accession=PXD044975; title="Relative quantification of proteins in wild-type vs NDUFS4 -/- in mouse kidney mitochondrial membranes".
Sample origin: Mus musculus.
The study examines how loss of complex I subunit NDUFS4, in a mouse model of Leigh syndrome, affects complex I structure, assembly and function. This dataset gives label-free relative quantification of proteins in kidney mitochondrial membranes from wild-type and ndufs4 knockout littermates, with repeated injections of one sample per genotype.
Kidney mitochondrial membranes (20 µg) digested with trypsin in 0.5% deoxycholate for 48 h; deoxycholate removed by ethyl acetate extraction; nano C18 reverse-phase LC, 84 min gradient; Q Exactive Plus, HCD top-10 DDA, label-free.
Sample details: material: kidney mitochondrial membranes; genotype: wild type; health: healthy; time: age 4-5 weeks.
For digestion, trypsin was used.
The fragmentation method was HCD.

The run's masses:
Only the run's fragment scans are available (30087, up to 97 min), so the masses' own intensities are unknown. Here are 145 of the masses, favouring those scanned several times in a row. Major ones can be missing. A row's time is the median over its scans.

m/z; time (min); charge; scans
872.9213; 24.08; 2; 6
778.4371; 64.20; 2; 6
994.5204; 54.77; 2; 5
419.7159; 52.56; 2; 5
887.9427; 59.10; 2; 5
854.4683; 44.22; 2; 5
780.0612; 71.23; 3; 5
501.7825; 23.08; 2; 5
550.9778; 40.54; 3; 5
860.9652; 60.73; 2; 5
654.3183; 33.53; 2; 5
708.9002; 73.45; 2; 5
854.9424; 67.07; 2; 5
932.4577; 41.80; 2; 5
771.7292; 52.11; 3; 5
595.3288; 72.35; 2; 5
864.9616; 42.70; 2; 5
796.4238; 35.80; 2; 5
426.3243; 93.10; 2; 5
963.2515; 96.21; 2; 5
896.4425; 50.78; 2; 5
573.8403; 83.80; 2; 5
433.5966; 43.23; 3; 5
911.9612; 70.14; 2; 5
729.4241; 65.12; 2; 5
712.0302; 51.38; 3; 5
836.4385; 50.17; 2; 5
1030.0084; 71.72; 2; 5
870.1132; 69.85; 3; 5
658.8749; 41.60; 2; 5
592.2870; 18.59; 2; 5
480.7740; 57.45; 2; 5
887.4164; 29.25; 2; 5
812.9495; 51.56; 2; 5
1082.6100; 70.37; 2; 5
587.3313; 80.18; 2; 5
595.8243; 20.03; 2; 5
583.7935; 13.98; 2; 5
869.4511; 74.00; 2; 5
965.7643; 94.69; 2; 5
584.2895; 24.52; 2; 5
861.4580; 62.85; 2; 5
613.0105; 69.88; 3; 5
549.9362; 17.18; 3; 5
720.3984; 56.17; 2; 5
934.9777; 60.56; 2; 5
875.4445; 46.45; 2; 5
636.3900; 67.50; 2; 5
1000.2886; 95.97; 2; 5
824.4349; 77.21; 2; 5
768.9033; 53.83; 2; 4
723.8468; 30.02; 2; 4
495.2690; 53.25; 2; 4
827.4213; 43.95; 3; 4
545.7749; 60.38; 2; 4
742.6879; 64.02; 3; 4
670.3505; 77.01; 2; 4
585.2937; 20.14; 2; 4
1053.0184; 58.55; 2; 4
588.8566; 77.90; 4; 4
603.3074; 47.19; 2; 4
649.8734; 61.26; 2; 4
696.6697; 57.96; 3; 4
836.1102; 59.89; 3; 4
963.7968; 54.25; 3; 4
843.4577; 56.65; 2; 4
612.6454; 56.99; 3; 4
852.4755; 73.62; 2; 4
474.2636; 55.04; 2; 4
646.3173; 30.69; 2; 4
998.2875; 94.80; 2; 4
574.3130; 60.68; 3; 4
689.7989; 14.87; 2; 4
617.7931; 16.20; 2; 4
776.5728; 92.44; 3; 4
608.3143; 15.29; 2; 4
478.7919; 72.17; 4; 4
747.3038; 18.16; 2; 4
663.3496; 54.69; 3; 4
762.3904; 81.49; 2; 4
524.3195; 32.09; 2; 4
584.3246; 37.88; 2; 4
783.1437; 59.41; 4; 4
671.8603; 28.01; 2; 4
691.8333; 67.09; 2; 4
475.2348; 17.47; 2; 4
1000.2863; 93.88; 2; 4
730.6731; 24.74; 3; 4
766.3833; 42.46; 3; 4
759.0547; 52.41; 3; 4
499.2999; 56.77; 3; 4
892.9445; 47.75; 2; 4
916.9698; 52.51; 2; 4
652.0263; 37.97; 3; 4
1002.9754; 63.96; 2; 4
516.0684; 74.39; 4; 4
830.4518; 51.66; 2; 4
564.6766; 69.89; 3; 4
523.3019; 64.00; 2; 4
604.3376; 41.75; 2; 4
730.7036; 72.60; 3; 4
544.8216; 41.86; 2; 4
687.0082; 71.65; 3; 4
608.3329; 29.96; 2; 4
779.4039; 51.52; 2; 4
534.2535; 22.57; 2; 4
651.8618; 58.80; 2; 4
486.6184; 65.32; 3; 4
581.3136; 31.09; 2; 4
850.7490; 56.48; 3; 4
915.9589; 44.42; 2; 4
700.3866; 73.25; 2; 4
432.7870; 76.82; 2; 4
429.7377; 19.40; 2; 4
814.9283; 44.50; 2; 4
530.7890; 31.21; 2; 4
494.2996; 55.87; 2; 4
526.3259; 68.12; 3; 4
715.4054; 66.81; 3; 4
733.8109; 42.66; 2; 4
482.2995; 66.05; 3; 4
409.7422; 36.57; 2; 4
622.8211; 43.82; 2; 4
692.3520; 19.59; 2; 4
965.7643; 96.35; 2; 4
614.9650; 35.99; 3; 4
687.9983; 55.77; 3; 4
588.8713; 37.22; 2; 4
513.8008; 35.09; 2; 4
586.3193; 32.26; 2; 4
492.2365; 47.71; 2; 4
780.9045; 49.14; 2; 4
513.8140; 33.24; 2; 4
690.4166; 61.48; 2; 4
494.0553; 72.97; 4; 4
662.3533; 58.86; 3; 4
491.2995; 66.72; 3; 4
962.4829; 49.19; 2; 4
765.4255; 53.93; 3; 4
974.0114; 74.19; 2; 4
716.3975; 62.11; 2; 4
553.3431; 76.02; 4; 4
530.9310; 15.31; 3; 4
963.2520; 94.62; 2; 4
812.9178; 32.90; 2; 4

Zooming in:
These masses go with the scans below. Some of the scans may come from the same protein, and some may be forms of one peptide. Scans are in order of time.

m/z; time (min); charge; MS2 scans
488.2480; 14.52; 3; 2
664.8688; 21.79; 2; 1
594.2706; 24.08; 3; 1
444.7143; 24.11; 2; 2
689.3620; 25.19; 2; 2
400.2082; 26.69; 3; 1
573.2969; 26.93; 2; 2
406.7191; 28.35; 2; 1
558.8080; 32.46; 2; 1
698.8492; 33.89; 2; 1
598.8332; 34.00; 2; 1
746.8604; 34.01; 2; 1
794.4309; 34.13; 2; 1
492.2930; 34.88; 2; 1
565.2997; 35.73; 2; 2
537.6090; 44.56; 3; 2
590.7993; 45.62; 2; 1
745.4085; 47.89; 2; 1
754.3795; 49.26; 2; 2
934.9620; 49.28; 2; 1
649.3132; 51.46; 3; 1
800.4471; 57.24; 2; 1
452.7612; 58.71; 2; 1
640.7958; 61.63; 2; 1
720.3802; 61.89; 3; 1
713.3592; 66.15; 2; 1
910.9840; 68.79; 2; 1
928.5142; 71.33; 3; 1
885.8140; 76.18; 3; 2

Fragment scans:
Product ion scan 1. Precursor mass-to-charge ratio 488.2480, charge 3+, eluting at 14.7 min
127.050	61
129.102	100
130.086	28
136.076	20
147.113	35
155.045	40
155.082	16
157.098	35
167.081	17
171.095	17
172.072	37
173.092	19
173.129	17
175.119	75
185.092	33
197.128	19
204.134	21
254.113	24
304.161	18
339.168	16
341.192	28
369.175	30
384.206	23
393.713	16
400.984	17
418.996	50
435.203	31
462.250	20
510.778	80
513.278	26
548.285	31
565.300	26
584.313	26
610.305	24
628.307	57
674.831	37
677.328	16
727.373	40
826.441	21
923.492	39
Leading candidate: GNPSSPPVVDTAHGK [very strong, 99%]
Source protein: Carboxylesterase 1F (Ces1f, Q91WU0)
Peaks accounted for:
127.050	61	?
129.102	100	y1-H2O
130.086	28	y1-NH3
136.076	20	?
147.113	35	y1
155.045	40	b2-NH3
155.082	16	?
157.098	35	?
167.081	17	?
171.095	17	?
172.072	37	b2
173.092	19	?
173.129	17	?
175.119	75	?
185.092	33	?
197.128	19	?
204.134	21	y2
254.113	24	?
304.161	18	?
339.168	16	?
341.192	28	y3
369.175	30	internal PSSP
384.206	23	?
393.713	16	?
400.984	17	?
418.996	50	?
435.203	31	?
462.250	20	y9(2+)
510.778	80	y10(2+)
513.278	26	y5
548.285	31	?
565.300	26	internal PSSPPV
584.313	26	?
610.305	24	?
628.307	57	y6
674.831	37	?
677.328	16	?
727.373	40	y7
826.441	21	y8
923.492	39	y9

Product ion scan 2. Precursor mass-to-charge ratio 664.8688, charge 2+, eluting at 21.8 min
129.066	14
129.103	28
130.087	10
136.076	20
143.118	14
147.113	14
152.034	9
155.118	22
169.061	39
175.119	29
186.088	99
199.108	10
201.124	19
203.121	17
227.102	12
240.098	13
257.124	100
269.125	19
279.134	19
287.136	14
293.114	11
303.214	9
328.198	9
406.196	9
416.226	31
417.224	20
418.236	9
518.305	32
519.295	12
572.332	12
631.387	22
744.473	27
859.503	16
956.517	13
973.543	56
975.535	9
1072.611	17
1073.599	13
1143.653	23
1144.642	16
Leading candidate: GQAVNDLITNRK [very strong, 99%]
Source protein: Carboxylesterase 1F (Ces1f, Q91WU0)
Peaks accounted for:
129.066	14	?
129.103	28	y1-H2O
130.087	10	y1-NH3
136.076	20	?
143.118	14	?
147.113	14	y1
152.034	9	?
155.118	22	?
169.061	39	b2-NH3
175.119	29	?
186.088	99	b2
199.108	10	?
201.124	19	?
203.121	17	?
227.102	12	?
240.098	13	b3-NH3
257.124	100	b3
269.125	19	?
279.134	19	?
287.136	14	?
293.114	11	?
303.214	9	y2
328.198	9	?
406.196	9	?
416.226	31	?
417.224	20	?
418.236	9	?
518.305	32	y4
519.295	12	?
572.332	12	y10(2+)
631.387	22	y5
744.473	27	y6
859.503	16	y7
956.517	13	y8-NH3
973.543	56	y8
975.535	9	?
1072.611	17	y9
1073.599	13	?
1143.653	23	y10
1144.642	16	?

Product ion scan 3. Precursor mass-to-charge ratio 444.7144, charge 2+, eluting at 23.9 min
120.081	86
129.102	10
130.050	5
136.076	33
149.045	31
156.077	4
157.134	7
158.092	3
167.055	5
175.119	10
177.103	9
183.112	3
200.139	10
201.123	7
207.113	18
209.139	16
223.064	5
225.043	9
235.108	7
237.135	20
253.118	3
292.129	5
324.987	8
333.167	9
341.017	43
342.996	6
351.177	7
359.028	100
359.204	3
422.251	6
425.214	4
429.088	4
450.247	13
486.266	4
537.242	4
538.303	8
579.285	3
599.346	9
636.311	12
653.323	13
Leading candidate: HVNVEGFS [very strong, 98%]
Source protein: Carboxylesterase 1F (Ces1f, Q91WU0)
Peaks accounted for:
120.081	86	F immonium
129.102	10	?
130.050	5	?
136.076	33	?
149.045	31	?
156.077	4	?
157.134	7	?
158.092	3	?
167.055	5	?
175.119	10	?
177.103	9	?
183.112	3	?
200.139	10	?
201.123	7	?
207.113	18	?
209.139	16	a2
223.064	5	?
225.043	9	?
235.108	7	y2-H2O
237.135	20	b2
253.118	3	y2
292.129	5	y3-H2O
324.987	8	?
333.167	9	b3-H2O
341.017	43	?
342.996	6	?
351.177	7	b3
359.028	100	?
359.204	3	?
422.251	6	a4
425.214	4	?
429.088	4	?
450.247	13	b4
486.266	4	?
537.242	4	?
538.303	8	?
579.285	3	b5
599.346	9	?
636.311	12	b6
653.323	13	?

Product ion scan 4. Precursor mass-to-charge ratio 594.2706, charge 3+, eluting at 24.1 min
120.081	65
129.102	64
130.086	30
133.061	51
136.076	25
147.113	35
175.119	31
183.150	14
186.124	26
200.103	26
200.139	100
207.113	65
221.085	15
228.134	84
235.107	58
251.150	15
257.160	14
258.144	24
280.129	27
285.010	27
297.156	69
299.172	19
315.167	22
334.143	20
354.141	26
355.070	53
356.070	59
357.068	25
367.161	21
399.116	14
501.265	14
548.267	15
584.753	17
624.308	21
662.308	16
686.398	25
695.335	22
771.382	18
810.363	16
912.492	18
Leading candidate: TDHITTGASSDFDNATK [strong, 90%]
Source protein: ATP-dependent zinc metalloprotease YME1L1 (Yme1l1, O88967)
Peaks accounted for:
120.081	65	F immonium
129.102	64	y1-H2O
130.086	30	y1-NH3
133.061	51	?
136.076	25	?
147.113	35	y1
175.119	31	?
183.150	14	?
186.124	26	?
200.103	26	?
200.139	100	?
207.113	65	?
221.085	15	?
228.134	84	?
235.107	58	?
251.150	15	?
257.160	14	?
258.144	24	?
280.129	27	?
285.010	27	?
297.156	69	?
299.172	19	?
315.167	22	?
334.143	20	?
354.141	26	b3
355.070	53	?
356.070	59	?
357.068	25	?
367.161	21	?
399.116	14	?
501.265	14	?
548.267	15	y5
584.753	17	?
624.308	21	?
662.308	16	?
686.398	25	?
695.335	22	y6
771.382	18	?
810.363	16	y7
912.492	18	?

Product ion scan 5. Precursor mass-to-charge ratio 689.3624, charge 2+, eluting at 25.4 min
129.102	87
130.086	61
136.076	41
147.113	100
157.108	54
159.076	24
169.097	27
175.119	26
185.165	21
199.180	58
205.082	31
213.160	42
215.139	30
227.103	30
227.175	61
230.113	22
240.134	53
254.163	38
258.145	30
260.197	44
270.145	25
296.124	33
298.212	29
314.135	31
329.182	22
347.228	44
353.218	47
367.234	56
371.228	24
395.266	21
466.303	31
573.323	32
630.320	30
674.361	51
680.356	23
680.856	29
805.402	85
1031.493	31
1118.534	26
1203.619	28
Leading candidate: RPPPPEMPESLK [very strong, 99%]
Source protein: Solute carrier family 25 member 3 (Slc25a3, Q8VEM8)
Peaks accounted for:
129.102	87	y1-H2O
130.086	61	y1-NH3
136.076	41	?
147.113	100	y1
157.108	54	?
159.076	24	?
169.097	27	?
175.119	26	?
185.165	21	?
199.180	58	?
205.082	31	?
213.160	42	?
215.139	30	?
227.103	30	?
227.175	61	?
230.113	22	?
240.134	53	?
254.163	38	b2
258.145	30	?
260.197	44	y2
270.145	25	?
296.124	33	internal PES-H2O
298.212	29	?
314.135	31	internal PES
329.182	22	?
347.228	44	y3
353.218	47	?
367.234	56	?
371.228	24	?
395.266	21	?
466.303	31	?
573.323	32	y5
630.320	30	?
674.361	51	b6
680.356	23	prec-H2O(2+)
680.856	29	prec-NH3(2+)
805.402	85	b7
1031.493	31	b9
1118.534	26	b10
1203.619	28	?

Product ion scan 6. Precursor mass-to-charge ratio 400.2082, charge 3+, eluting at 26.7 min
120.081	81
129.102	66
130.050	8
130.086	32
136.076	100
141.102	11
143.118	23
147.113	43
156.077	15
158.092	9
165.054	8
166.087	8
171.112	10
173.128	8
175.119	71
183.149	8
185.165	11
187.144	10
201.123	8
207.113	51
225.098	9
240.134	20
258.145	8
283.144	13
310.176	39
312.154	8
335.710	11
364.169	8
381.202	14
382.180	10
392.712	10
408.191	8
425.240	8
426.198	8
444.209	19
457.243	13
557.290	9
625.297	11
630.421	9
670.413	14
Leading candidate: KEEGLNAFYK [very strong, 99%]
Source protein: Solute carrier family 25 member 3 (Slc25a3, Q8VEM8)
Peaks accounted for:
120.081	81	F immonium
129.102	66	y1-H2O
130.050	8	?
130.086	32	y1-NH3
136.076	100	Y immonium
141.102	11	?
143.118	23	internal GL-CO
147.113	43	y1
156.077	15	?
158.092	9	?
165.054	8	?
166.087	8	?
171.112	10	internal GL
173.128	8	?
175.119	71	?
183.149	8	?
185.165	11	?
187.144	10	?
201.123	8	?
207.113	51	?
225.098	9	?
240.134	20	b2-H2O
258.145	8	b2
283.144	13	?
310.176	39	y2
312.154	8	?
335.710	11	?
364.169	8	?
381.202	14	?
382.180	10	?
392.712	10	?
408.191	8	?
425.240	8	?
426.198	8	b4-H2O
444.209	19	b4
457.243	13	y3
557.290	9	b5
625.297	11	y5-NH3
630.421	9	?
670.413	14	?

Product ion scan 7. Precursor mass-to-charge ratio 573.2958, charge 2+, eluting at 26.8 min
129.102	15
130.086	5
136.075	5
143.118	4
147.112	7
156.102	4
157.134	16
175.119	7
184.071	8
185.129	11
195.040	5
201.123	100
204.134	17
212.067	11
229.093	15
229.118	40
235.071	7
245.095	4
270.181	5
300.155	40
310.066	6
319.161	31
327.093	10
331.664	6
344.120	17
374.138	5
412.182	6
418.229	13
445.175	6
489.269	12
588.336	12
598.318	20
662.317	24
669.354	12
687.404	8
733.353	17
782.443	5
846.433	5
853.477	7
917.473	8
Leading candidate: DIALAPM[Oxidation]EAAK [very strong, 99%]
Source protein: Solute carrier family 25 member 3 (Slc25a3, Q8VEM8)
Peaks accounted for:
129.102	15	y1-H2O
130.086	5	y1-NH3
136.075	5	?
143.118	4	?
147.112	7	y1
156.102	4	?
157.134	16	internal IA-CO
175.119	7	?
184.071	8	?
185.129	11	internal IA
195.040	5	?
201.123	100	a2
204.134	17	?
212.067	11	?
229.093	15	?
229.118	40	b2
235.071	7	?
245.095	4	internal PM[Oxidation]
270.181	5	?
300.155	40	b3
310.066	6	?
319.161	31	?
327.093	10	?
331.664	6	y6(2+)
344.120	17	?
374.138	5	internal PM[Oxidation]E
412.182	6	?
418.229	13	y4
445.175	6	internal APM[Oxidation]E
489.269	12	?
588.336	12	?
598.318	20	y6-CH4SO
662.317	24	y6
669.354	12	y7-CH4SO
687.404	8	?
733.353	17	y7
782.443	5	y8-CH4SO
846.433	5	y8
853.477	7	y9-CH4SO
917.473	8	y9

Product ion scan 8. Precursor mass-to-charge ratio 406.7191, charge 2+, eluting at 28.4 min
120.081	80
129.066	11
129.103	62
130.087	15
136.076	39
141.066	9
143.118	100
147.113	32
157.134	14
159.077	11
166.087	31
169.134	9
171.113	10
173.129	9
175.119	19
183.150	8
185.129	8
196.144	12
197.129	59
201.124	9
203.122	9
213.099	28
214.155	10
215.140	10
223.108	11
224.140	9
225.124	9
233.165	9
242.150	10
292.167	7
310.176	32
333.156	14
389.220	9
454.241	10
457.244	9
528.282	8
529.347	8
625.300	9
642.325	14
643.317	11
Against scan 6, the neutral mass is about 386.18 Da lighter. Recurring here: that scan's y1, y2 and y3. Shifted by that mass: scan 6's b5 to 171.113 (b2 here).
Leading candidate: GLNAFYK [very strong, 99%]
Source protein: Solute carrier family 25 member 3 (Slc25a3, Q8VEM8)
Peaks accounted for:
120.081	80	F immonium
129.066	11	?
129.103	62	y1-H2O
130.087	15	y1-NH3
136.076	39	Y immonium
141.066	9	?
143.118	100	a2
147.113	32	y1
157.134	14	?
159.077	11	?
166.087	31	?
169.134	9	?
171.113	10	b2
173.129	9	?
175.119	19	?
183.150	8	?
185.129	8	?
196.144	12	?
197.129	59	?
201.124	9	?
203.122	9	?
213.099	28	?
214.155	10	?
215.140	10	?
223.108	11	?
224.140	9	?
225.124	9	?
233.165	9	?
242.150	10	?
292.167	7	y2-H2O
310.176	32	y2
333.156	14	internal NAF
389.220	9	?
454.241	10	?
457.244	9	y3
528.282	8	y4
529.347	8	?
625.300	9	y5-NH3
642.325	14	y5
643.317	11	?

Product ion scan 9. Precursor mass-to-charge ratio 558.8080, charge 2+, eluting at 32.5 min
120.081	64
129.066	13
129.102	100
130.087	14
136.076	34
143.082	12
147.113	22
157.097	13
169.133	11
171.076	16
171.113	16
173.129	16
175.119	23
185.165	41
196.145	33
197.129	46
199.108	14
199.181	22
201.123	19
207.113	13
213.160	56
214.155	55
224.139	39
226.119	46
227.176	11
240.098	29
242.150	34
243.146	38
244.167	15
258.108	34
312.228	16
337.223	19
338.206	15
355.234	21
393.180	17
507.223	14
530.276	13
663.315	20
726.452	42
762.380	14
Leading candidate: QLIVGVNKMD [very strong, 99%]
Source protein: Elongation factor 1-alpha 1 (Eef1a1, P10126) (or a close relative)
Peaks accounted for:
120.081	64	?
129.066	13	?
129.102	100	?
130.087	14	?
136.076	34	?
143.082	12	?
147.113	22	?
157.097	13	?
169.133	11	?
171.076	16	?
171.113	16	?
173.129	16	?
175.119	23	?
185.165	41	?
196.145	33	?
197.129	46	?
199.108	14	?
199.181	22	?
201.123	19	?
207.113	13	?
213.160	56	?
214.155	55	a2
224.139	39	b2-H2O
226.119	46	?
227.176	11	?
240.098	29	?
242.150	34	b2
243.146	38	?
244.167	15	?
258.108	34	?
312.228	16	?
337.223	19	b3-H2O
338.206	15	b3-NH3
355.234	21	b3
393.180	17	y3
507.223	14	y4
530.276	13	?
663.315	20	y6
726.452	42	?
762.380	14	y7

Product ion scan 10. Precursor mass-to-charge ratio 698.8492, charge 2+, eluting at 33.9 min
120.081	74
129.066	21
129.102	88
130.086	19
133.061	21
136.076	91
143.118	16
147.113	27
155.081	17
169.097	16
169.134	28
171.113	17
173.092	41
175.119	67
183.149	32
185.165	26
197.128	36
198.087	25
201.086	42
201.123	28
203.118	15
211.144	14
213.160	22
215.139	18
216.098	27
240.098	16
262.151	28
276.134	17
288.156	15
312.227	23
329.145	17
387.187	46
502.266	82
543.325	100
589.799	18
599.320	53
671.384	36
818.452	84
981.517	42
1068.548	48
Leading candidate: AEQSYFQPAISR [very strong, 99%]
Source protein: Proline dehydrogenase 1, mitochondrial (Prodh, Q9WU79)
Peaks accounted for:
120.081	74	F immonium
129.066	21	?
129.102	88	?
130.086	19	?
133.061	21	?
136.076	91	Y immonium
143.118	16	?
147.113	27	?
155.081	17	?
169.097	16	internal PA
169.134	28	?
171.113	17	?
173.092	41	a2
175.119	67	y1
183.149	32	?
185.165	26	?
197.128	36	?
198.087	25	internal QS-H2O
201.086	42	b2
201.123	28	internal IS
203.118	15	?
211.144	14	?
213.160	22	?
215.139	18	?
216.098	27	internal QS
240.098	16	?
262.151	28	y2
276.134	17	internal FQ
288.156	15	?
312.227	23	?
329.145	17	b3
387.187	46	?
502.266	82	?
543.325	100	y5
589.799	18	y10-H2O(2+)
599.320	53	?
671.384	36	y6
818.452	84	y7
981.517	42	y8
1068.548	48	y9

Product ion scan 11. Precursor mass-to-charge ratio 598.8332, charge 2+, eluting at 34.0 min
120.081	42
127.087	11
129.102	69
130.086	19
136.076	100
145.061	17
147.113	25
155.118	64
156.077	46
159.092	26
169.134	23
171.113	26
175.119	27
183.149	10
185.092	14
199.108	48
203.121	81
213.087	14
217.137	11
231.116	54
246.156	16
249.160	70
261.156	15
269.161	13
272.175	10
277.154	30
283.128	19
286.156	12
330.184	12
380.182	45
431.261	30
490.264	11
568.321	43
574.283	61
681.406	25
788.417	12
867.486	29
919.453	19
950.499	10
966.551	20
Leading candidate: VMVWIHGGGLK [very strong, 99%]
Source protein: Carboxylesterase 1F (Ces1f, Q91WU0)
Peaks accounted for:
120.081	42	?
127.087	11	?
129.102	69	y1-H2O
130.086	19	y1-NH3
136.076	100	?
145.061	17	?
147.113	25	y1
155.118	64	?
156.077	46	?
159.092	26	W immonium
169.134	23	?
171.113	26	?
175.119	27	?
183.149	10	?
185.092	14	?
199.108	48	?
203.121	81	a2
213.087	14	?
217.137	11	?
231.116	54	b2
246.156	16	?
249.160	70	?
261.156	15	?
269.161	13	?
272.175	10	?
277.154	30	?
283.128	19	?
286.156	12	?
330.184	12	b3
380.182	45	?
431.261	30	y5
490.264	11	?
568.321	43	y6
574.283	61	?
681.406	25	y7
788.417	12	?
867.486	29	y8
919.453	19	b9-H2O
950.499	10	?
966.551	20	y9

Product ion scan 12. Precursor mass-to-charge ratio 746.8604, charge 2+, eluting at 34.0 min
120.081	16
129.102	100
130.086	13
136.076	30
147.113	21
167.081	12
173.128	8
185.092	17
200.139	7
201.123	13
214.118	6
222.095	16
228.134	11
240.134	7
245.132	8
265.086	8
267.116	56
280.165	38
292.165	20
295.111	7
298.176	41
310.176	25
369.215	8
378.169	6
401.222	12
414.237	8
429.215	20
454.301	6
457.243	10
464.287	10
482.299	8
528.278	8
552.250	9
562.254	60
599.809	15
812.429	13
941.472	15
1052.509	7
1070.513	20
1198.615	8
Against scan 6, the neutral mass is about 294.10 Da heavier. The peaks in common include that scan's y1, y2 and y3. Shifted by that mass: that scan's b2 to 552.250 (b4 here).
Leading candidate: MYKEEGLNAFYK [very strong, 99%]
Source protein: Solute carrier family 25 member 3 (Slc25a3, Q8VEM8)
Peaks accounted for:
120.081	16	F immonium
129.102	100	y1-H2O
130.086	13	y1-NH3
136.076	30	Y immonium
147.113	21	y1
167.081	12	?
173.128	8	?
185.092	17	?
200.139	7	?
201.123	13	?
214.118	6	?
222.095	16	?
228.134	11	?
240.134	7	?
245.132	8	?
265.086	8	?
267.116	56	a2
280.165	38	?
292.165	20	y2-H2O
295.111	7	b2
298.176	41	?
310.176	25	y2
369.215	8	?
378.169	6	?
401.222	12	?
414.237	8	?
429.215	20	?
454.301	6	?
457.243	10	y3
464.287	10	?
482.299	8	?
528.278	8	y4
552.250	9	b4
562.254	60	?
599.809	15	y10(2+)
812.429	13	y7
941.472	15	y8
1052.509	7	y9-H2O
1070.513	20	y9
1198.615	8	y10

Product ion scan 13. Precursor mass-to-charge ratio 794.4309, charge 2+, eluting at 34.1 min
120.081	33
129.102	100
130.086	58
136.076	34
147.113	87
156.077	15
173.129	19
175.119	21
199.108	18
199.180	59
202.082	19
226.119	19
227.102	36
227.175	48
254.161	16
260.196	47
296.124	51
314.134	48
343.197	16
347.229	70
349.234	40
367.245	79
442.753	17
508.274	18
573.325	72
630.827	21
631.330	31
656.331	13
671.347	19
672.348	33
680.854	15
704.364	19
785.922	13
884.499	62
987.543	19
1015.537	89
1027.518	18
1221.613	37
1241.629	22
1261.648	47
Compared with scan 5, the neutral mass is about 210.14 Da heavier. Recurring here: that scan's y1, y2, y3 and y5. Moved by the same mass: that scan's b6 to 884.499 (b8 here), b7 to 1015.537 (b9 here), b9 to 1241.629 (b11 here).
Leading candidate: LPRPPPPEMPESLK [very strong, 99%]
Source protein: Solute carrier family 25 member 3 (Slc25a3, Q8VEM8)
Peaks accounted for:
120.081	33	?
129.102	100	y1-H2O
130.086	58	y1-NH3
136.076	34	?
147.113	87	y1
156.077	15	?
173.129	19	?
175.119	21	?
199.108	18	internal PE-CO
199.180	59	?
202.082	19	?
226.119	19	?
227.102	36	internal PE
227.175	48	?
254.161	16	internal PR
260.196	47	y2
296.124	51	internal PES-H2O
314.134	48	internal PES
343.197	16	?
347.229	70	y3
349.234	40	b3-H2O
367.245	79	b3
442.753	17	b8(2+)
508.274	18	b9(2+)
573.325	72	y5
630.827	21	?
631.330	31	?
656.331	13	?
671.347	19	?
672.348	33	?
680.854	15	y12-NH3(2+)
704.364	19	y6
785.922	13	prec-NH3(2+)
884.499	62	b8
987.543	19	a9
1015.537	89	b9
1027.518	18	y9
1221.613	37	y11
1241.629	22	b11
1261.648	47	?

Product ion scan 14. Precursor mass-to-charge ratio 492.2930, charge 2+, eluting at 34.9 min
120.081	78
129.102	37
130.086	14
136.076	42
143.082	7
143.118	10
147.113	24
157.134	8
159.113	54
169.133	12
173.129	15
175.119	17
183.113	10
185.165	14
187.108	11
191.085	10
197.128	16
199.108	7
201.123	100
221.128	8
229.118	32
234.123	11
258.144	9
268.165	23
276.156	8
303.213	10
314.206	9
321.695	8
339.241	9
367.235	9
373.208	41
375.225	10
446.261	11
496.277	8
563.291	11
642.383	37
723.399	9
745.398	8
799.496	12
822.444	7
Leading candidate: DIIPVAVEK [very strong, 99%]
Source protein: Carboxylesterase 1F (Ces1f, Q91WU0)
Peaks accounted for:
120.081	78	?
129.102	37	y1-H2O
130.086	14	y1-NH3
136.076	42	?
143.082	7	?
143.118	10	?
147.113	24	y1
157.134	8	?
159.113	54	?
169.133	12	?
173.129	15	?
175.119	17	?
183.113	10	?
185.165	14	?
187.108	11	?
191.085	10	?
197.128	16	?
199.108	7	?
201.123	100	a2
221.128	8	?
229.118	32	b2
234.123	11	?
258.144	9	y2-H2O
268.165	23	internal PVA
276.156	8	y2
303.213	10	?
314.206	9	a3
321.695	8	y6(2+)
339.241	9	?
367.235	9	internal PVAV
373.208	41	?
375.225	10	y3
446.261	11	y4
496.277	8	internal PVAVE
563.291	11	?
642.383	37	y6
723.399	9	?
745.398	8	?
799.496	12	?
822.444	7	?

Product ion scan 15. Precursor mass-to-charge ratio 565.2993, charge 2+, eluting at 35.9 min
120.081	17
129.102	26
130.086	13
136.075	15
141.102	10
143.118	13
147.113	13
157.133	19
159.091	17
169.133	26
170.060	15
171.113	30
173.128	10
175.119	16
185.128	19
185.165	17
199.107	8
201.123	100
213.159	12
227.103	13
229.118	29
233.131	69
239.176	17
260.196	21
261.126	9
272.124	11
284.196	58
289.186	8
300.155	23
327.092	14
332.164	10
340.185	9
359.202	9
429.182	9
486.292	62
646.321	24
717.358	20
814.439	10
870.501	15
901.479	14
Against scan 7, this peptide measures about 15.99 Da lighter. Shared peaks include that scan's b2, b3 and y1. Shifted by that mass: that scan's y6 to 646.321, y7 to 717.358, y9 to 901.479.
Leading candidate: DIALAPMEAAK [very strong, 99%]
Source protein: Solute carrier family 25 member 3 (Slc25a3, Q8VEM8)
Peaks accounted for:
120.081	17	?
129.102	26	y1-H2O
130.086	13	y1-NH3
136.075	15	?
141.102	10	?
143.118	13	?
147.113	13	y1
157.133	19	?
159.091	17	?
169.133	26	?
170.060	15	?
171.113	30	?
173.128	10	?
175.119	16	?
185.128	19	?
185.165	17	?
199.107	8	?
201.123	100	a2
213.159	12	?
227.103	13	?
229.118	29	b2
233.131	69	?
239.176	17	?
260.196	21	?
261.126	9	?
272.124	11	internal EAA
284.196	58	?
289.186	8	y3
300.155	23	b3
327.092	14	?
332.164	10	?
340.185	9	?
359.202	9	?
429.182	9	internal APME
486.292	62	?
646.321	24	y6
717.358	20	y7
814.439	10	?
870.501	15	?
901.479	14	y9

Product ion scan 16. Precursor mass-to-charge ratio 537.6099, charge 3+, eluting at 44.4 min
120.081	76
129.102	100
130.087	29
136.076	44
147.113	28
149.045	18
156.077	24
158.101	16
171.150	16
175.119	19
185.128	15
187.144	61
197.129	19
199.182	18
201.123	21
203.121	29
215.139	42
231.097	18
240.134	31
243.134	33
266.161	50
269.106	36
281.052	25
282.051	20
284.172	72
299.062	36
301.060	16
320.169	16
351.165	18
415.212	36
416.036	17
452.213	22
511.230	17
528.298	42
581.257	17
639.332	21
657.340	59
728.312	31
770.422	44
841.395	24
Leading candidate: [Gln->pyro-Glu]-QKTEEELLEIMHK [very strong, 99%]
Source protein: Carboxylesterase 1F (Ces1f, Q91WU0)
Peaks accounted for:
120.081	76	?
129.102	100	y1-H2O
130.087	29	y1-NH3
136.076	44	?
147.113	28	y1
149.045	18	?
156.077	24	?
158.101	16	?
171.150	16	?
175.119	19	?
185.128	15	?
187.144	61	?
197.129	19	?
199.182	18	?
201.123	21	?
203.121	29	?
215.139	42	?
231.097	18	?
240.134	31	b2
243.134	33	?
266.161	50	y2-H2O
269.106	36	?
281.052	25	?
282.051	20	?
284.172	72	y2
299.062	36	?
301.060	16	?
320.169	16	y5-H2O(2+)
351.165	18	?
415.212	36	y3
416.036	17	?
452.213	22	b4-H2O
511.230	17	internal EIMH
528.298	42	y4
581.257	17	b5-H2O
639.332	21	y5-H2O
657.340	59	y5
728.312	31	b6
770.422	44	y6
841.395	24	b7

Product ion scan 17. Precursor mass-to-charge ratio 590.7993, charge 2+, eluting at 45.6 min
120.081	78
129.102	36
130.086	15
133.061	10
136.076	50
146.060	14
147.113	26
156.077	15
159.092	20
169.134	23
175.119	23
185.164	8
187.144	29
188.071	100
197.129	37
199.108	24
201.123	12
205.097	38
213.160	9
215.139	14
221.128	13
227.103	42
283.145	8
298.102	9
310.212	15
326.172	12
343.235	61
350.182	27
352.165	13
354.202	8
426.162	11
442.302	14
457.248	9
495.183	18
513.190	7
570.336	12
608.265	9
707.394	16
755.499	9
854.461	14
Leading candidate: LKEEEVTFW [weak, 45%]
Source protein: Carboxylesterase 1F (Ces1f, Q91WU0), if the peptide is right
Peaks accounted for:
120.081	78	F immonium
129.102	36	?
130.086	15	?
133.061	10	?
136.076	50	?
146.060	14	?
147.113	26	?
156.077	15	?
159.092	20	W immonium
169.134	23	?
175.119	23	?
185.164	8	?
187.144	29	?
188.071	100	?
197.129	37	?
199.108	24	?
201.123	12	?
205.097	38	y1
213.160	9	?
215.139	14	?
221.128	13	?
227.103	42	?
283.145	8	?
298.102	9	?
310.212	15	?
326.172	12	?
343.235	61	a3
350.182	27	?
352.165	13	y2
354.202	8	b3-NH3
426.162	11	?
442.302	14	?
457.248	9	?
495.183	18	?
513.190	7	?
570.336	12	?
608.265	9	?
707.394	16	?
755.499	9	?
854.461	14	?

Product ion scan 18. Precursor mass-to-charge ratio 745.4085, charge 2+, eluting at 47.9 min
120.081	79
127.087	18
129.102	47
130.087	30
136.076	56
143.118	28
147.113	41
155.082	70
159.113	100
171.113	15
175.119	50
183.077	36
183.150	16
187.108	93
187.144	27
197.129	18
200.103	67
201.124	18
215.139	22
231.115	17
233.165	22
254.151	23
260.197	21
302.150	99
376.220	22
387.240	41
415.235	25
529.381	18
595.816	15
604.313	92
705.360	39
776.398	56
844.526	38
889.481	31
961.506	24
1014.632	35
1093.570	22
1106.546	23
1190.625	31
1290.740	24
Leading candidate: SVLPGFIATPMTQK [very strong, 99%]
Source protein: (3R)-3-hydroxyacyl-CoA dehydrogenase (Hsd17b8, P50171)
Peaks accounted for:
120.081	79	F immonium
127.087	18	internal PG-CO
129.102	47	y1-H2O
130.087	30	y1-NH3
136.076	56	?
143.118	28	?
147.113	41	y1
155.082	70	internal PG
159.113	100	a2
171.113	15	?
175.119	50	?
183.077	36	?
183.150	16	?
187.108	93	b2
187.144	27	?
197.129	18	?
200.103	67	?
201.124	18	?
215.139	22	?
231.115	17	?
233.165	22	?
254.151	23	?
260.197	21	?
302.150	99	internal PGF
376.220	22	y3
387.240	41	?
415.235	25	internal LPGF
529.381	18	?
595.816	15	y11(2+)
604.313	92	y5
705.360	39	y6
776.398	56	y7
844.526	38	?
889.481	31	y8
961.506	24	?
1014.632	35	?
1093.570	22	y10
1106.546	23	?
1190.625	31	y11
1290.740	24	?

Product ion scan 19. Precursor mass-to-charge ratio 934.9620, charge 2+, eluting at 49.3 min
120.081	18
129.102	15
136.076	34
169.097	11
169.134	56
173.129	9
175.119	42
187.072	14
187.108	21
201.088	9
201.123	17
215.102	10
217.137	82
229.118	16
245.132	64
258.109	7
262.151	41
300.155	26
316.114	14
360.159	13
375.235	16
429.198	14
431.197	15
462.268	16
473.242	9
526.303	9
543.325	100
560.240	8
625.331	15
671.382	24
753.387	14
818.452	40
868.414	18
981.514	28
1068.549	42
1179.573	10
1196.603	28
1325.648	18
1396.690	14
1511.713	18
Against scan 10, this peptide measures about 472.23 Da heavier. The peaks in common include that scan's y1, y2, y5, y6, y7, y8 and y9.
Leading candidate: LMIDAEQSYFQPAISR [very strong, 99%]
Source protein: Proline dehydrogenase 1, mitochondrial (Prodh, Q9WU79)
Peaks accounted for:
120.081	18	F immonium
129.102	15	?
136.076	34	Y immonium
169.097	11	internal PA
169.134	56	?
173.129	9	internal IS-CO
175.119	42	y1
187.072	14	internal DA
187.108	21	?
201.088	9	internal AE
201.123	17	internal IS
215.102	10	?
217.137	82	a2
229.118	16	internal ID
245.132	64	b2
258.109	7	internal EQ
262.151	41	y2
300.155	26	internal IDA
316.114	14	internal DAE
360.159	13	internal MID
375.235	16	y3
429.198	14	internal IDAE
431.197	15	internal MIDA
462.268	16	?
473.242	9	b4
526.303	9	y5-NH3
543.325	100	y5
560.240	8	?
625.331	15	?
671.382	24	y6
753.387	14	?
818.452	40	y7
868.414	18	?
981.514	28	y8
1068.549	42	y9
1179.573	10	y10-NH3
1196.603	28	y10
1325.648	18	y11
1396.690	14	y12
1511.713	18	y13

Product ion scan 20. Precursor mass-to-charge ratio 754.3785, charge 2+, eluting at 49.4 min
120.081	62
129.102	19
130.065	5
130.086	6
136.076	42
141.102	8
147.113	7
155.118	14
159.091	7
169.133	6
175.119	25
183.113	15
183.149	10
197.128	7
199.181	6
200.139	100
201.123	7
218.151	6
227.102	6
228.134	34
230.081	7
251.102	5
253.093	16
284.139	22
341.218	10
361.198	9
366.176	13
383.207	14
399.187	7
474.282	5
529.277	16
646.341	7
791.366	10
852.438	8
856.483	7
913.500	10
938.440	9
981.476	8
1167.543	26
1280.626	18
Leading candidate: NILGEENTYLWR [very strong, 99%]
Source protein: Solute carrier family 25 member 3 (Slc25a3, Q8VEM8)
Peaks accounted for:
120.081	62	?
129.102	19	?
130.065	5	?
130.086	6	?
136.076	42	Y immonium
141.102	8	?
147.113	7	?
155.118	14	?
159.091	7	W immonium
169.133	6	?
175.119	25	y1
183.113	15	?
183.149	10	?
197.128	7	?
199.181	6	?
200.139	100	a2
201.123	7	?
218.151	6	?
227.102	6	?
228.134	34	b2
230.081	7	?
251.102	5	?
253.093	16	?
284.139	22	?
341.218	10	b3
361.198	9	y2
366.176	13	?
383.207	14	?
399.187	7	?
474.282	5	y3
529.277	16	?
646.341	7	?
791.366	10	?
852.438	8	y6
856.483	7	?
913.500	10	?
938.440	9	?
981.476	8	y7
1167.543	26	y9
1280.626	18	y10

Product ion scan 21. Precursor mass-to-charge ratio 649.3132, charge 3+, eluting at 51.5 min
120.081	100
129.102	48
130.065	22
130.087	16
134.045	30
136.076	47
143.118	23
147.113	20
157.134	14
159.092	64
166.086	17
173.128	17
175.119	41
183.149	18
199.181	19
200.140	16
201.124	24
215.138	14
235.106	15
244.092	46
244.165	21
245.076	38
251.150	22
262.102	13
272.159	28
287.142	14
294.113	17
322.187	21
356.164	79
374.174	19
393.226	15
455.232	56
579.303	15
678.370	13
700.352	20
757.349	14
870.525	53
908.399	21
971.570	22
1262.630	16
Leading candidate: GNWGHLDQVAALHWVQD [moderate, 75%]
Source protein: Carboxylesterase 1F (Ces1f, Q91WU0) (or a close relative), if the peptide is right
Peaks accounted for:
120.081	100	?
129.102	48	?
130.065	22	?
130.087	16	?
134.045	30	y1
136.076	47	?
143.118	23	?
147.113	20	?
157.134	14	?
159.092	64	W immonium
166.086	17	?
173.128	17	?
175.119	41	?
183.149	18	?
199.181	19	?
200.140	16	?
201.124	24	?
215.138	14	?
235.106	15	?
244.092	46	y2-H2O
244.165	21	?
245.076	38	y2-NH3
251.150	22	?
262.102	13	y2
272.159	28	?
287.142	14	?
294.113	17	?
322.187	21	internal ALH
356.164	79	?
374.174	19	?
393.226	15	internal AALH
455.232	56	?
579.303	15	?
678.370	13	?
700.352	20	b13(2+)
757.349	14	?
870.525	53	?
908.399	21	b8
971.570	22	?
1262.630	16	b12

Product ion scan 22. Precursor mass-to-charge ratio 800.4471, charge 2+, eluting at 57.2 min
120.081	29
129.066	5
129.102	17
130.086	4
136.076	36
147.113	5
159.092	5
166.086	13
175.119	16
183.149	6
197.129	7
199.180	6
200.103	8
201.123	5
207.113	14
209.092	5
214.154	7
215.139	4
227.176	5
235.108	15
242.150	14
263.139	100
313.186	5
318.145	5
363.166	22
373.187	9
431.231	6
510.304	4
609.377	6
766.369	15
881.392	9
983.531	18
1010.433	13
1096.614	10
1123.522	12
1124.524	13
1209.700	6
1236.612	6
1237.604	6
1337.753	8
Leading candidate: KGPNIVGPYGILQPF [very strong, 99%]
Source protein: NADH-ubiquinone oxidoreductase chain 1 (Mtnd1, P03888)
Peaks accounted for:
120.081	29	F immonium
129.066	5	?
129.102	17	?
130.086	4	?
136.076	36	Y immonium
147.113	5	?
159.092	5	?
166.086	13	y1
175.119	16	?
183.149	6	?
197.129	7	?
199.180	6	internal IL-CO
200.103	8	?
201.123	5	?
207.113	14	?
209.092	5	?
214.154	7	internal LQ-CO
215.139	4	?
227.176	5	internal IL
235.108	15	?
242.150	14	internal LQ
263.139	100	y2
313.186	5	?
318.145	5	internal GPY
363.166	22	?
373.187	9	y3-H2O
431.231	6	internal PYGI
510.304	4	b5
609.377	6	b6
766.369	15	?
881.392	9	?
983.531	18	b10
1010.433	13	?
1096.614	10	b11
1123.522	12	?
1124.524	13	?
1209.700	6	b12
1236.612	6	?
1237.604	6	?
1337.753	8	b13

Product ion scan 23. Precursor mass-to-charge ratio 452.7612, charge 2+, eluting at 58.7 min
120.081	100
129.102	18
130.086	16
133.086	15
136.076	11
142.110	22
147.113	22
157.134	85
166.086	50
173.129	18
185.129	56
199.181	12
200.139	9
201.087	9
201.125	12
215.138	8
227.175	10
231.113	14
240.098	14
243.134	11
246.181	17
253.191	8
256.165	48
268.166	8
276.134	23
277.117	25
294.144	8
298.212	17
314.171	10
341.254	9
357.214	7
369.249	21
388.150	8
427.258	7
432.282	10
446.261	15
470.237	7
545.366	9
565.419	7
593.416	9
Leading candidate: AIALLEQF [very strong, 98%]
Source protein: Carboxylesterase 1F (Ces1f, Q91WU0)
Peaks accounted for:
120.081	100	F immonium
129.102	18	?
130.086	16	?
133.086	15	?
136.076	11	?
142.110	22	?
147.113	22	?
157.134	85	a2
166.086	50	y1
173.129	18	?
185.129	56	b2
199.181	12	internal LL-CO
200.139	9	?
201.087	9	?
201.125	12	?
215.138	8	internal LE-CO
227.175	10	internal LL
231.113	14	?
240.098	14	?
243.134	11	internal LE
246.181	17	?
253.191	8	?
256.165	48	b3
268.166	8	?
276.134	23	y2-H2O
277.117	25	y2-NH3
294.144	8	y2
298.212	17	internal IAL
314.171	10	?
341.254	9	a4
357.214	7	?
369.249	21	b4
388.150	8	?
427.258	7	internal ALLE
432.282	10	?
446.261	15	?
470.237	7	?
545.366	9	?
565.419	7	?
593.416	9	?

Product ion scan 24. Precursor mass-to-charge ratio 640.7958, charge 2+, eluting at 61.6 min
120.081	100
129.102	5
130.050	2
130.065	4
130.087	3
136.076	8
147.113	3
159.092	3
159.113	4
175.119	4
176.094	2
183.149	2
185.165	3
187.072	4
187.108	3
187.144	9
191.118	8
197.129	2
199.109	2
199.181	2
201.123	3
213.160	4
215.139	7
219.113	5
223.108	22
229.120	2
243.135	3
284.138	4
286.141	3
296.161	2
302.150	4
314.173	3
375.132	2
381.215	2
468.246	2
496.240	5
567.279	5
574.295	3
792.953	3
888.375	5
Leading candidate: EGVLDAMGDVAFG [moderate, 70%]
Source protein: Carboxylesterase 1F (Ces1f, Q91WU0), if the peptide is right
Peaks accounted for:
120.081	100	F immonium
129.102	5	?
130.050	2	?
130.065	4	?
130.087	3	?
136.076	8	?
147.113	3	?
159.092	3	?
159.113	4	?
175.119	4	?
176.094	2	?
183.149	2	?
185.165	3	internal VL-CO
187.072	4	b2
187.108	3	?
187.144	9	?
191.118	8	internal AF-CO
197.129	2	?
199.109	2	?
199.181	2	?
201.123	3	internal LD-CO
213.160	4	internal VL
215.139	7	?
219.113	5	internal AF
223.108	22	y2
229.120	2	internal LD
243.135	3	?
284.138	4	?
286.141	3	b3
296.161	2	?
302.150	4	?
314.173	3	?
375.132	2	internal DAMG
381.215	2	b4-H2O
468.246	2	?
496.240	5	b5-H2O
567.279	5	b6-H2O
574.295	3	?
792.953	3	?
888.375	5	b9

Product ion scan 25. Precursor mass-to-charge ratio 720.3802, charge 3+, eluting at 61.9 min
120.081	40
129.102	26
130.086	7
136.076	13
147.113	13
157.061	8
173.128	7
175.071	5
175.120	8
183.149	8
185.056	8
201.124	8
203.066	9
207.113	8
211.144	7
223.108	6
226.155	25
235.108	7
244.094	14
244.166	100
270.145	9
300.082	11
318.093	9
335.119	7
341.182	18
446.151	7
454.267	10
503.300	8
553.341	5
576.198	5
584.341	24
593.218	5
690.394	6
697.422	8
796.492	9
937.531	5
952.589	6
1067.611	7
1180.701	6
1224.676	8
Leading candidate: N[Deamidated]SDQFVTSVLDGVVLPKDPK [very strong, 98%]
Source protein: Carboxylesterase 1F (Ces1f, Q91WU0)
Peaks accounted for:
120.081	40	F immonium
129.102	26	y1-H2O
130.086	7	y1-NH3
136.076	13	?
147.113	13	y1
157.061	8	?
173.128	7	internal VT-CO
175.071	5	a2
175.120	8	?
183.149	8	internal LP-CO
185.056	8	b2-H2O
201.124	8	internal VT
203.066	9	b2
207.113	8	?
211.144	7	internal LP
223.108	6	?
226.155	25	y2-H2O
235.108	7	?
244.094	14	internal DQ
244.166	100	y2
270.145	9	?
300.082	11	b3-H2O
318.093	9	b3
335.119	7	?
341.182	18	y3-H2O
446.151	7	b4
454.267	10	internal LPKD
503.300	8	?
553.341	5	?
576.198	5	b5-NH3
584.341	24	y5
593.218	5	b5
690.394	6	?
697.422	8	y6
796.492	9	y7
937.531	5	?
952.589	6	y9
1067.611	7	y10
1180.701	6	y11
1224.676	8	?

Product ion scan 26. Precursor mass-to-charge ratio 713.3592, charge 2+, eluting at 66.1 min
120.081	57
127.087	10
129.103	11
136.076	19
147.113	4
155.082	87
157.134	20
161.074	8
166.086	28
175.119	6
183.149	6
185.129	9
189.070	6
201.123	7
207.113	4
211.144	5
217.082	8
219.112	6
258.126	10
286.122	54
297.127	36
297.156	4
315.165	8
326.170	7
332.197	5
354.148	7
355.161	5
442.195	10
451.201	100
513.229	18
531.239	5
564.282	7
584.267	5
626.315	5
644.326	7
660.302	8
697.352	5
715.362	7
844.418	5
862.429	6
Leading candidate: AISESGVAFIPGMF [very strong, 99%]
Source protein: Carboxylesterase 1F (Ces1f, Q91WU0)
Peaks accounted for:
120.081	57	F immonium
127.087	10	internal PG-CO
129.103	11	?
136.076	19	?
147.113	4	?
155.082	87	internal PG
157.134	20	a2
161.074	8	internal GM-CO
166.086	28	y1
175.119	6	?
183.149	6	internal IP-CO
185.129	9	b2
189.070	6	internal GM
201.123	7	internal IS
207.113	4	?
211.144	5	internal IP
217.082	8	internal SE
219.112	6	internal AF
258.126	10	?
286.122	54	internal PGM
297.127	36	y2
297.156	4	?
315.165	8	internal SGVA
326.170	7	?
332.197	5	internal AFI
354.148	7	y3
355.161	5	?
442.195	10	?
451.201	100	y4
513.229	18	?
531.239	5	?
564.282	7	y5
584.267	5	?
626.315	5	b7-H2O
644.326	7	b7
660.302	8	?
697.352	5	b8-H2O
715.362	7	b8
844.418	5	b9-H2O
862.429	6	b9

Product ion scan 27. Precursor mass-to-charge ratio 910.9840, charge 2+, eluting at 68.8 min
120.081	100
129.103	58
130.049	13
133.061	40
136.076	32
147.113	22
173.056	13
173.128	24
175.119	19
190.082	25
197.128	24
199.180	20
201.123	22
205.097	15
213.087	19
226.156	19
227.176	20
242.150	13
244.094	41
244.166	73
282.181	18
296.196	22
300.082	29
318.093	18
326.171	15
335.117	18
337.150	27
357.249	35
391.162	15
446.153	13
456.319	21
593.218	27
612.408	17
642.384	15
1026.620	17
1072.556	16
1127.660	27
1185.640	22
Leading candidate: KDNTSM[Oxidation]STVIDGVVLPK selected as M+1 [strong, 90%]
Source protein: Carboxylic ester hydrolase (Ces1b, D3Z5G7)
Peaks accounted for:
120.081	100	?
129.103	58	y1-H2O
130.049	13	?
133.061	40	?
136.076	32	?
147.113	22	y1
173.056	13	?
173.128	24	?
175.119	19	?
190.082	25	?
197.128	24	?
199.180	20	?
201.123	22	?
205.097	15	?
213.087	19	?
226.156	19	y2-H2O
227.176	20	?
242.150	13	?
244.094	41	?
244.166	73	y2
282.181	18	?
296.196	22	?
300.082	29	?
318.093	18	?
326.171	15	?
335.117	18	?
337.150	27	?
357.249	35	y3
391.162	15	?
446.153	13	?
456.319	21	y4
593.218	27	?
612.408	17	y6
642.384	15	?
1026.620	17	?
1072.556	16	?
1127.660	27	y11
1185.640	22	?

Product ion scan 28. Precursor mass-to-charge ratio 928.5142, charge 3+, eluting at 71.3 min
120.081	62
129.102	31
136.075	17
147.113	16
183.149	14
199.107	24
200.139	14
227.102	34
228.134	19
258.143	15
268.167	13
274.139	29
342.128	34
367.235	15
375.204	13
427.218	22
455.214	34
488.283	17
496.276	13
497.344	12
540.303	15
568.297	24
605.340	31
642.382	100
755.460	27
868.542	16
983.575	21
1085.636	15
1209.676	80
Leading candidate: KAIALLEQFASMTGIPEDIIPVAVEK [strong, 90%]
Source protein: Carboxylesterase 1F (Ces1f, Q91WU0)
Peaks accounted for:
120.081	62	F immonium
129.102	31	y1-H2O
136.075	17	?
147.113	16	y1
183.149	14	?
199.107	24	internal PE-CO
200.139	14	b2
227.102	34	internal PE
228.134	19	?
258.143	15	y2-H2O
268.167	13	internal GIP
274.139	29	?
342.128	34	internal PED
367.235	15	b4-NH3
375.204	13	?
427.218	22	?
455.214	34	internal IPED
488.283	17	?
496.276	13	internal PVAVE
497.344	12	b5
540.303	15	?
568.297	24	internal PEDII
605.340	31	y11(2+)
642.382	100	y6
755.460	27	y7
868.542	16	y8
983.575	21	y9
1085.636	15	b10
1209.676	80	y11

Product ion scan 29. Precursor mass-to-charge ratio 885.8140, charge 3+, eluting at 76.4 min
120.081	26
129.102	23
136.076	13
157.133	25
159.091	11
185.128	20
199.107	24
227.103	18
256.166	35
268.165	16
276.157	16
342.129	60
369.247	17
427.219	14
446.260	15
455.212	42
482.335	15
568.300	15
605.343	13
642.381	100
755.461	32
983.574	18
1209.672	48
Compared with scan 28, this peptide measures about 128.10 Da lighter. Recurring here: scan 28's y6, y7, y9, y11 and y11(2+). Moved by the same mass: that scan's b5 to 369.247 (b4 here).
Leading candidate: AIALLEQFASMTGIPEDIIPVAVEK [strong, 90%]
Source protein: Carboxylesterase 1F (Ces1f, Q91WU0)
Peaks accounted for:
120.081	26	F immonium
129.102	23	y1-H2O
136.076	13	?
157.133	25	a2
159.091	11	?
185.128	20	b2
199.107	24	internal PE-CO
227.103	18	internal PE
256.166	35	b3
268.165	16	internal GIP
276.157	16	y2
342.129	60	internal PED
369.247	17	b4
427.219	14	?
446.260	15	y4
455.212	42	internal IPED
482.335	15	b5
568.300	15	internal PEDII
605.343	13	y11(2+)
642.381	100	y6
755.461	32	y7
983.574	18	y9
1209.672	48	y11

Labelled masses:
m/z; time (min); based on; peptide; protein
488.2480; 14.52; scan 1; GNPSSPPVVDTAHGK; Ces1f
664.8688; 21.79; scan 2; GQAVNDLITNRK; Ces1f
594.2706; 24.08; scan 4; TDHITTGASSDFDNATK; Yme1l1
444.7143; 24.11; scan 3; HVNVEGFS; Ces1f
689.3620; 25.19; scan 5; RPPPPEMPESLK; Slc25a3
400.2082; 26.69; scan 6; KEEGLNAFYK; Slc25a3
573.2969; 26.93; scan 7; DIALAPM[Oxidation]EAAK; Slc25a3
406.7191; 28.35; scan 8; GLNAFYK; Slc25a3
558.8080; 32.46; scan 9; QLIVGVNKMD; Eef1a1 (or a close relative)
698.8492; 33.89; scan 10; AEQSYFQPAISR; Prodh
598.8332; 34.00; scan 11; VMVWIHGGGLK; Ces1f
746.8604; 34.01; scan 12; MYKEEGLNAFYK; Slc25a3
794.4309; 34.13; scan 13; LPRPPPPEMPESLK; Slc25a3
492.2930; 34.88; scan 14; DIIPVAVEK; Ces1f
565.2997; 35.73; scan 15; DIALAPMEAAK; Slc25a3
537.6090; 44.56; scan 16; [Gln->pyro-Glu]-QKTEEELLEIMHK; Ces1f
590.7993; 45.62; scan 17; LKEEEVTFW (only a guess); Ces1f, if the peptide is right
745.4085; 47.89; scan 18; SVLPGFIATPMTQK; Hsd17b8
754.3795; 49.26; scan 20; NILGEENTYLWR; Slc25a3
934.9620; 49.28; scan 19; LMIDAEQSYFQPAISR; Prodh
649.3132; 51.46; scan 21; GNWGHLDQVAALHWVQD (uncertain); Ces1f (or a close relative), if the peptide is right
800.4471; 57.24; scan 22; KGPNIVGPYGILQPF; Mtnd1
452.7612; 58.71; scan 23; AIALLEQF; Ces1f
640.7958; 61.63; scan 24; EGVLDAMGDVAFG (uncertain); Ces1f, if the peptide is right
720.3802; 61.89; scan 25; N[Deamidated]SDQFVTSVLDGVVLPKDPK; Ces1f
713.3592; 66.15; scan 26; AISESGVAFIPGMF; Ces1f
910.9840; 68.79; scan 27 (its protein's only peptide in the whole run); KDNTSM[Oxidation]STVIDGVVLPK selected as M+1; Ces1b (rests on one peptide)
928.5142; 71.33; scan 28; KAIALLEQFASMTGIPEDIIPVAVEK; Ces1f
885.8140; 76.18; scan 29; AIALLEQFASMTGIPEDIIPVAVEK; Ces1f

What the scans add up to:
- Scans 1, 2, 3, 11, 14, 16, 23, 25, 26, 28 and 29: 11 peptides of Carboxylesterase 1F (Ces1f, Q91WU0). These scans cover residues 18-32, 37-44, 94-105, 135-145, 243-256, 287-299, 313-332 and 375-400 of its 561 residues. Scans 17, 21 and 24 may belong here too.
- Scans 5, 6, 7, 8, 12, 13, 15 and 20: 7 peptides of Solute carrier family 25 member 3 (Slc25a3, Q8VEM8). These scans cover residues 145-156, 172-182, 202-213 and 337-350 of its 357 residues.
- Scans 10 and 19: 2 peptides of Proline dehydrogenase 1, mitochondrial (Prodh, Q9WU79). These scans cover residues 376-391 of its 599 residues.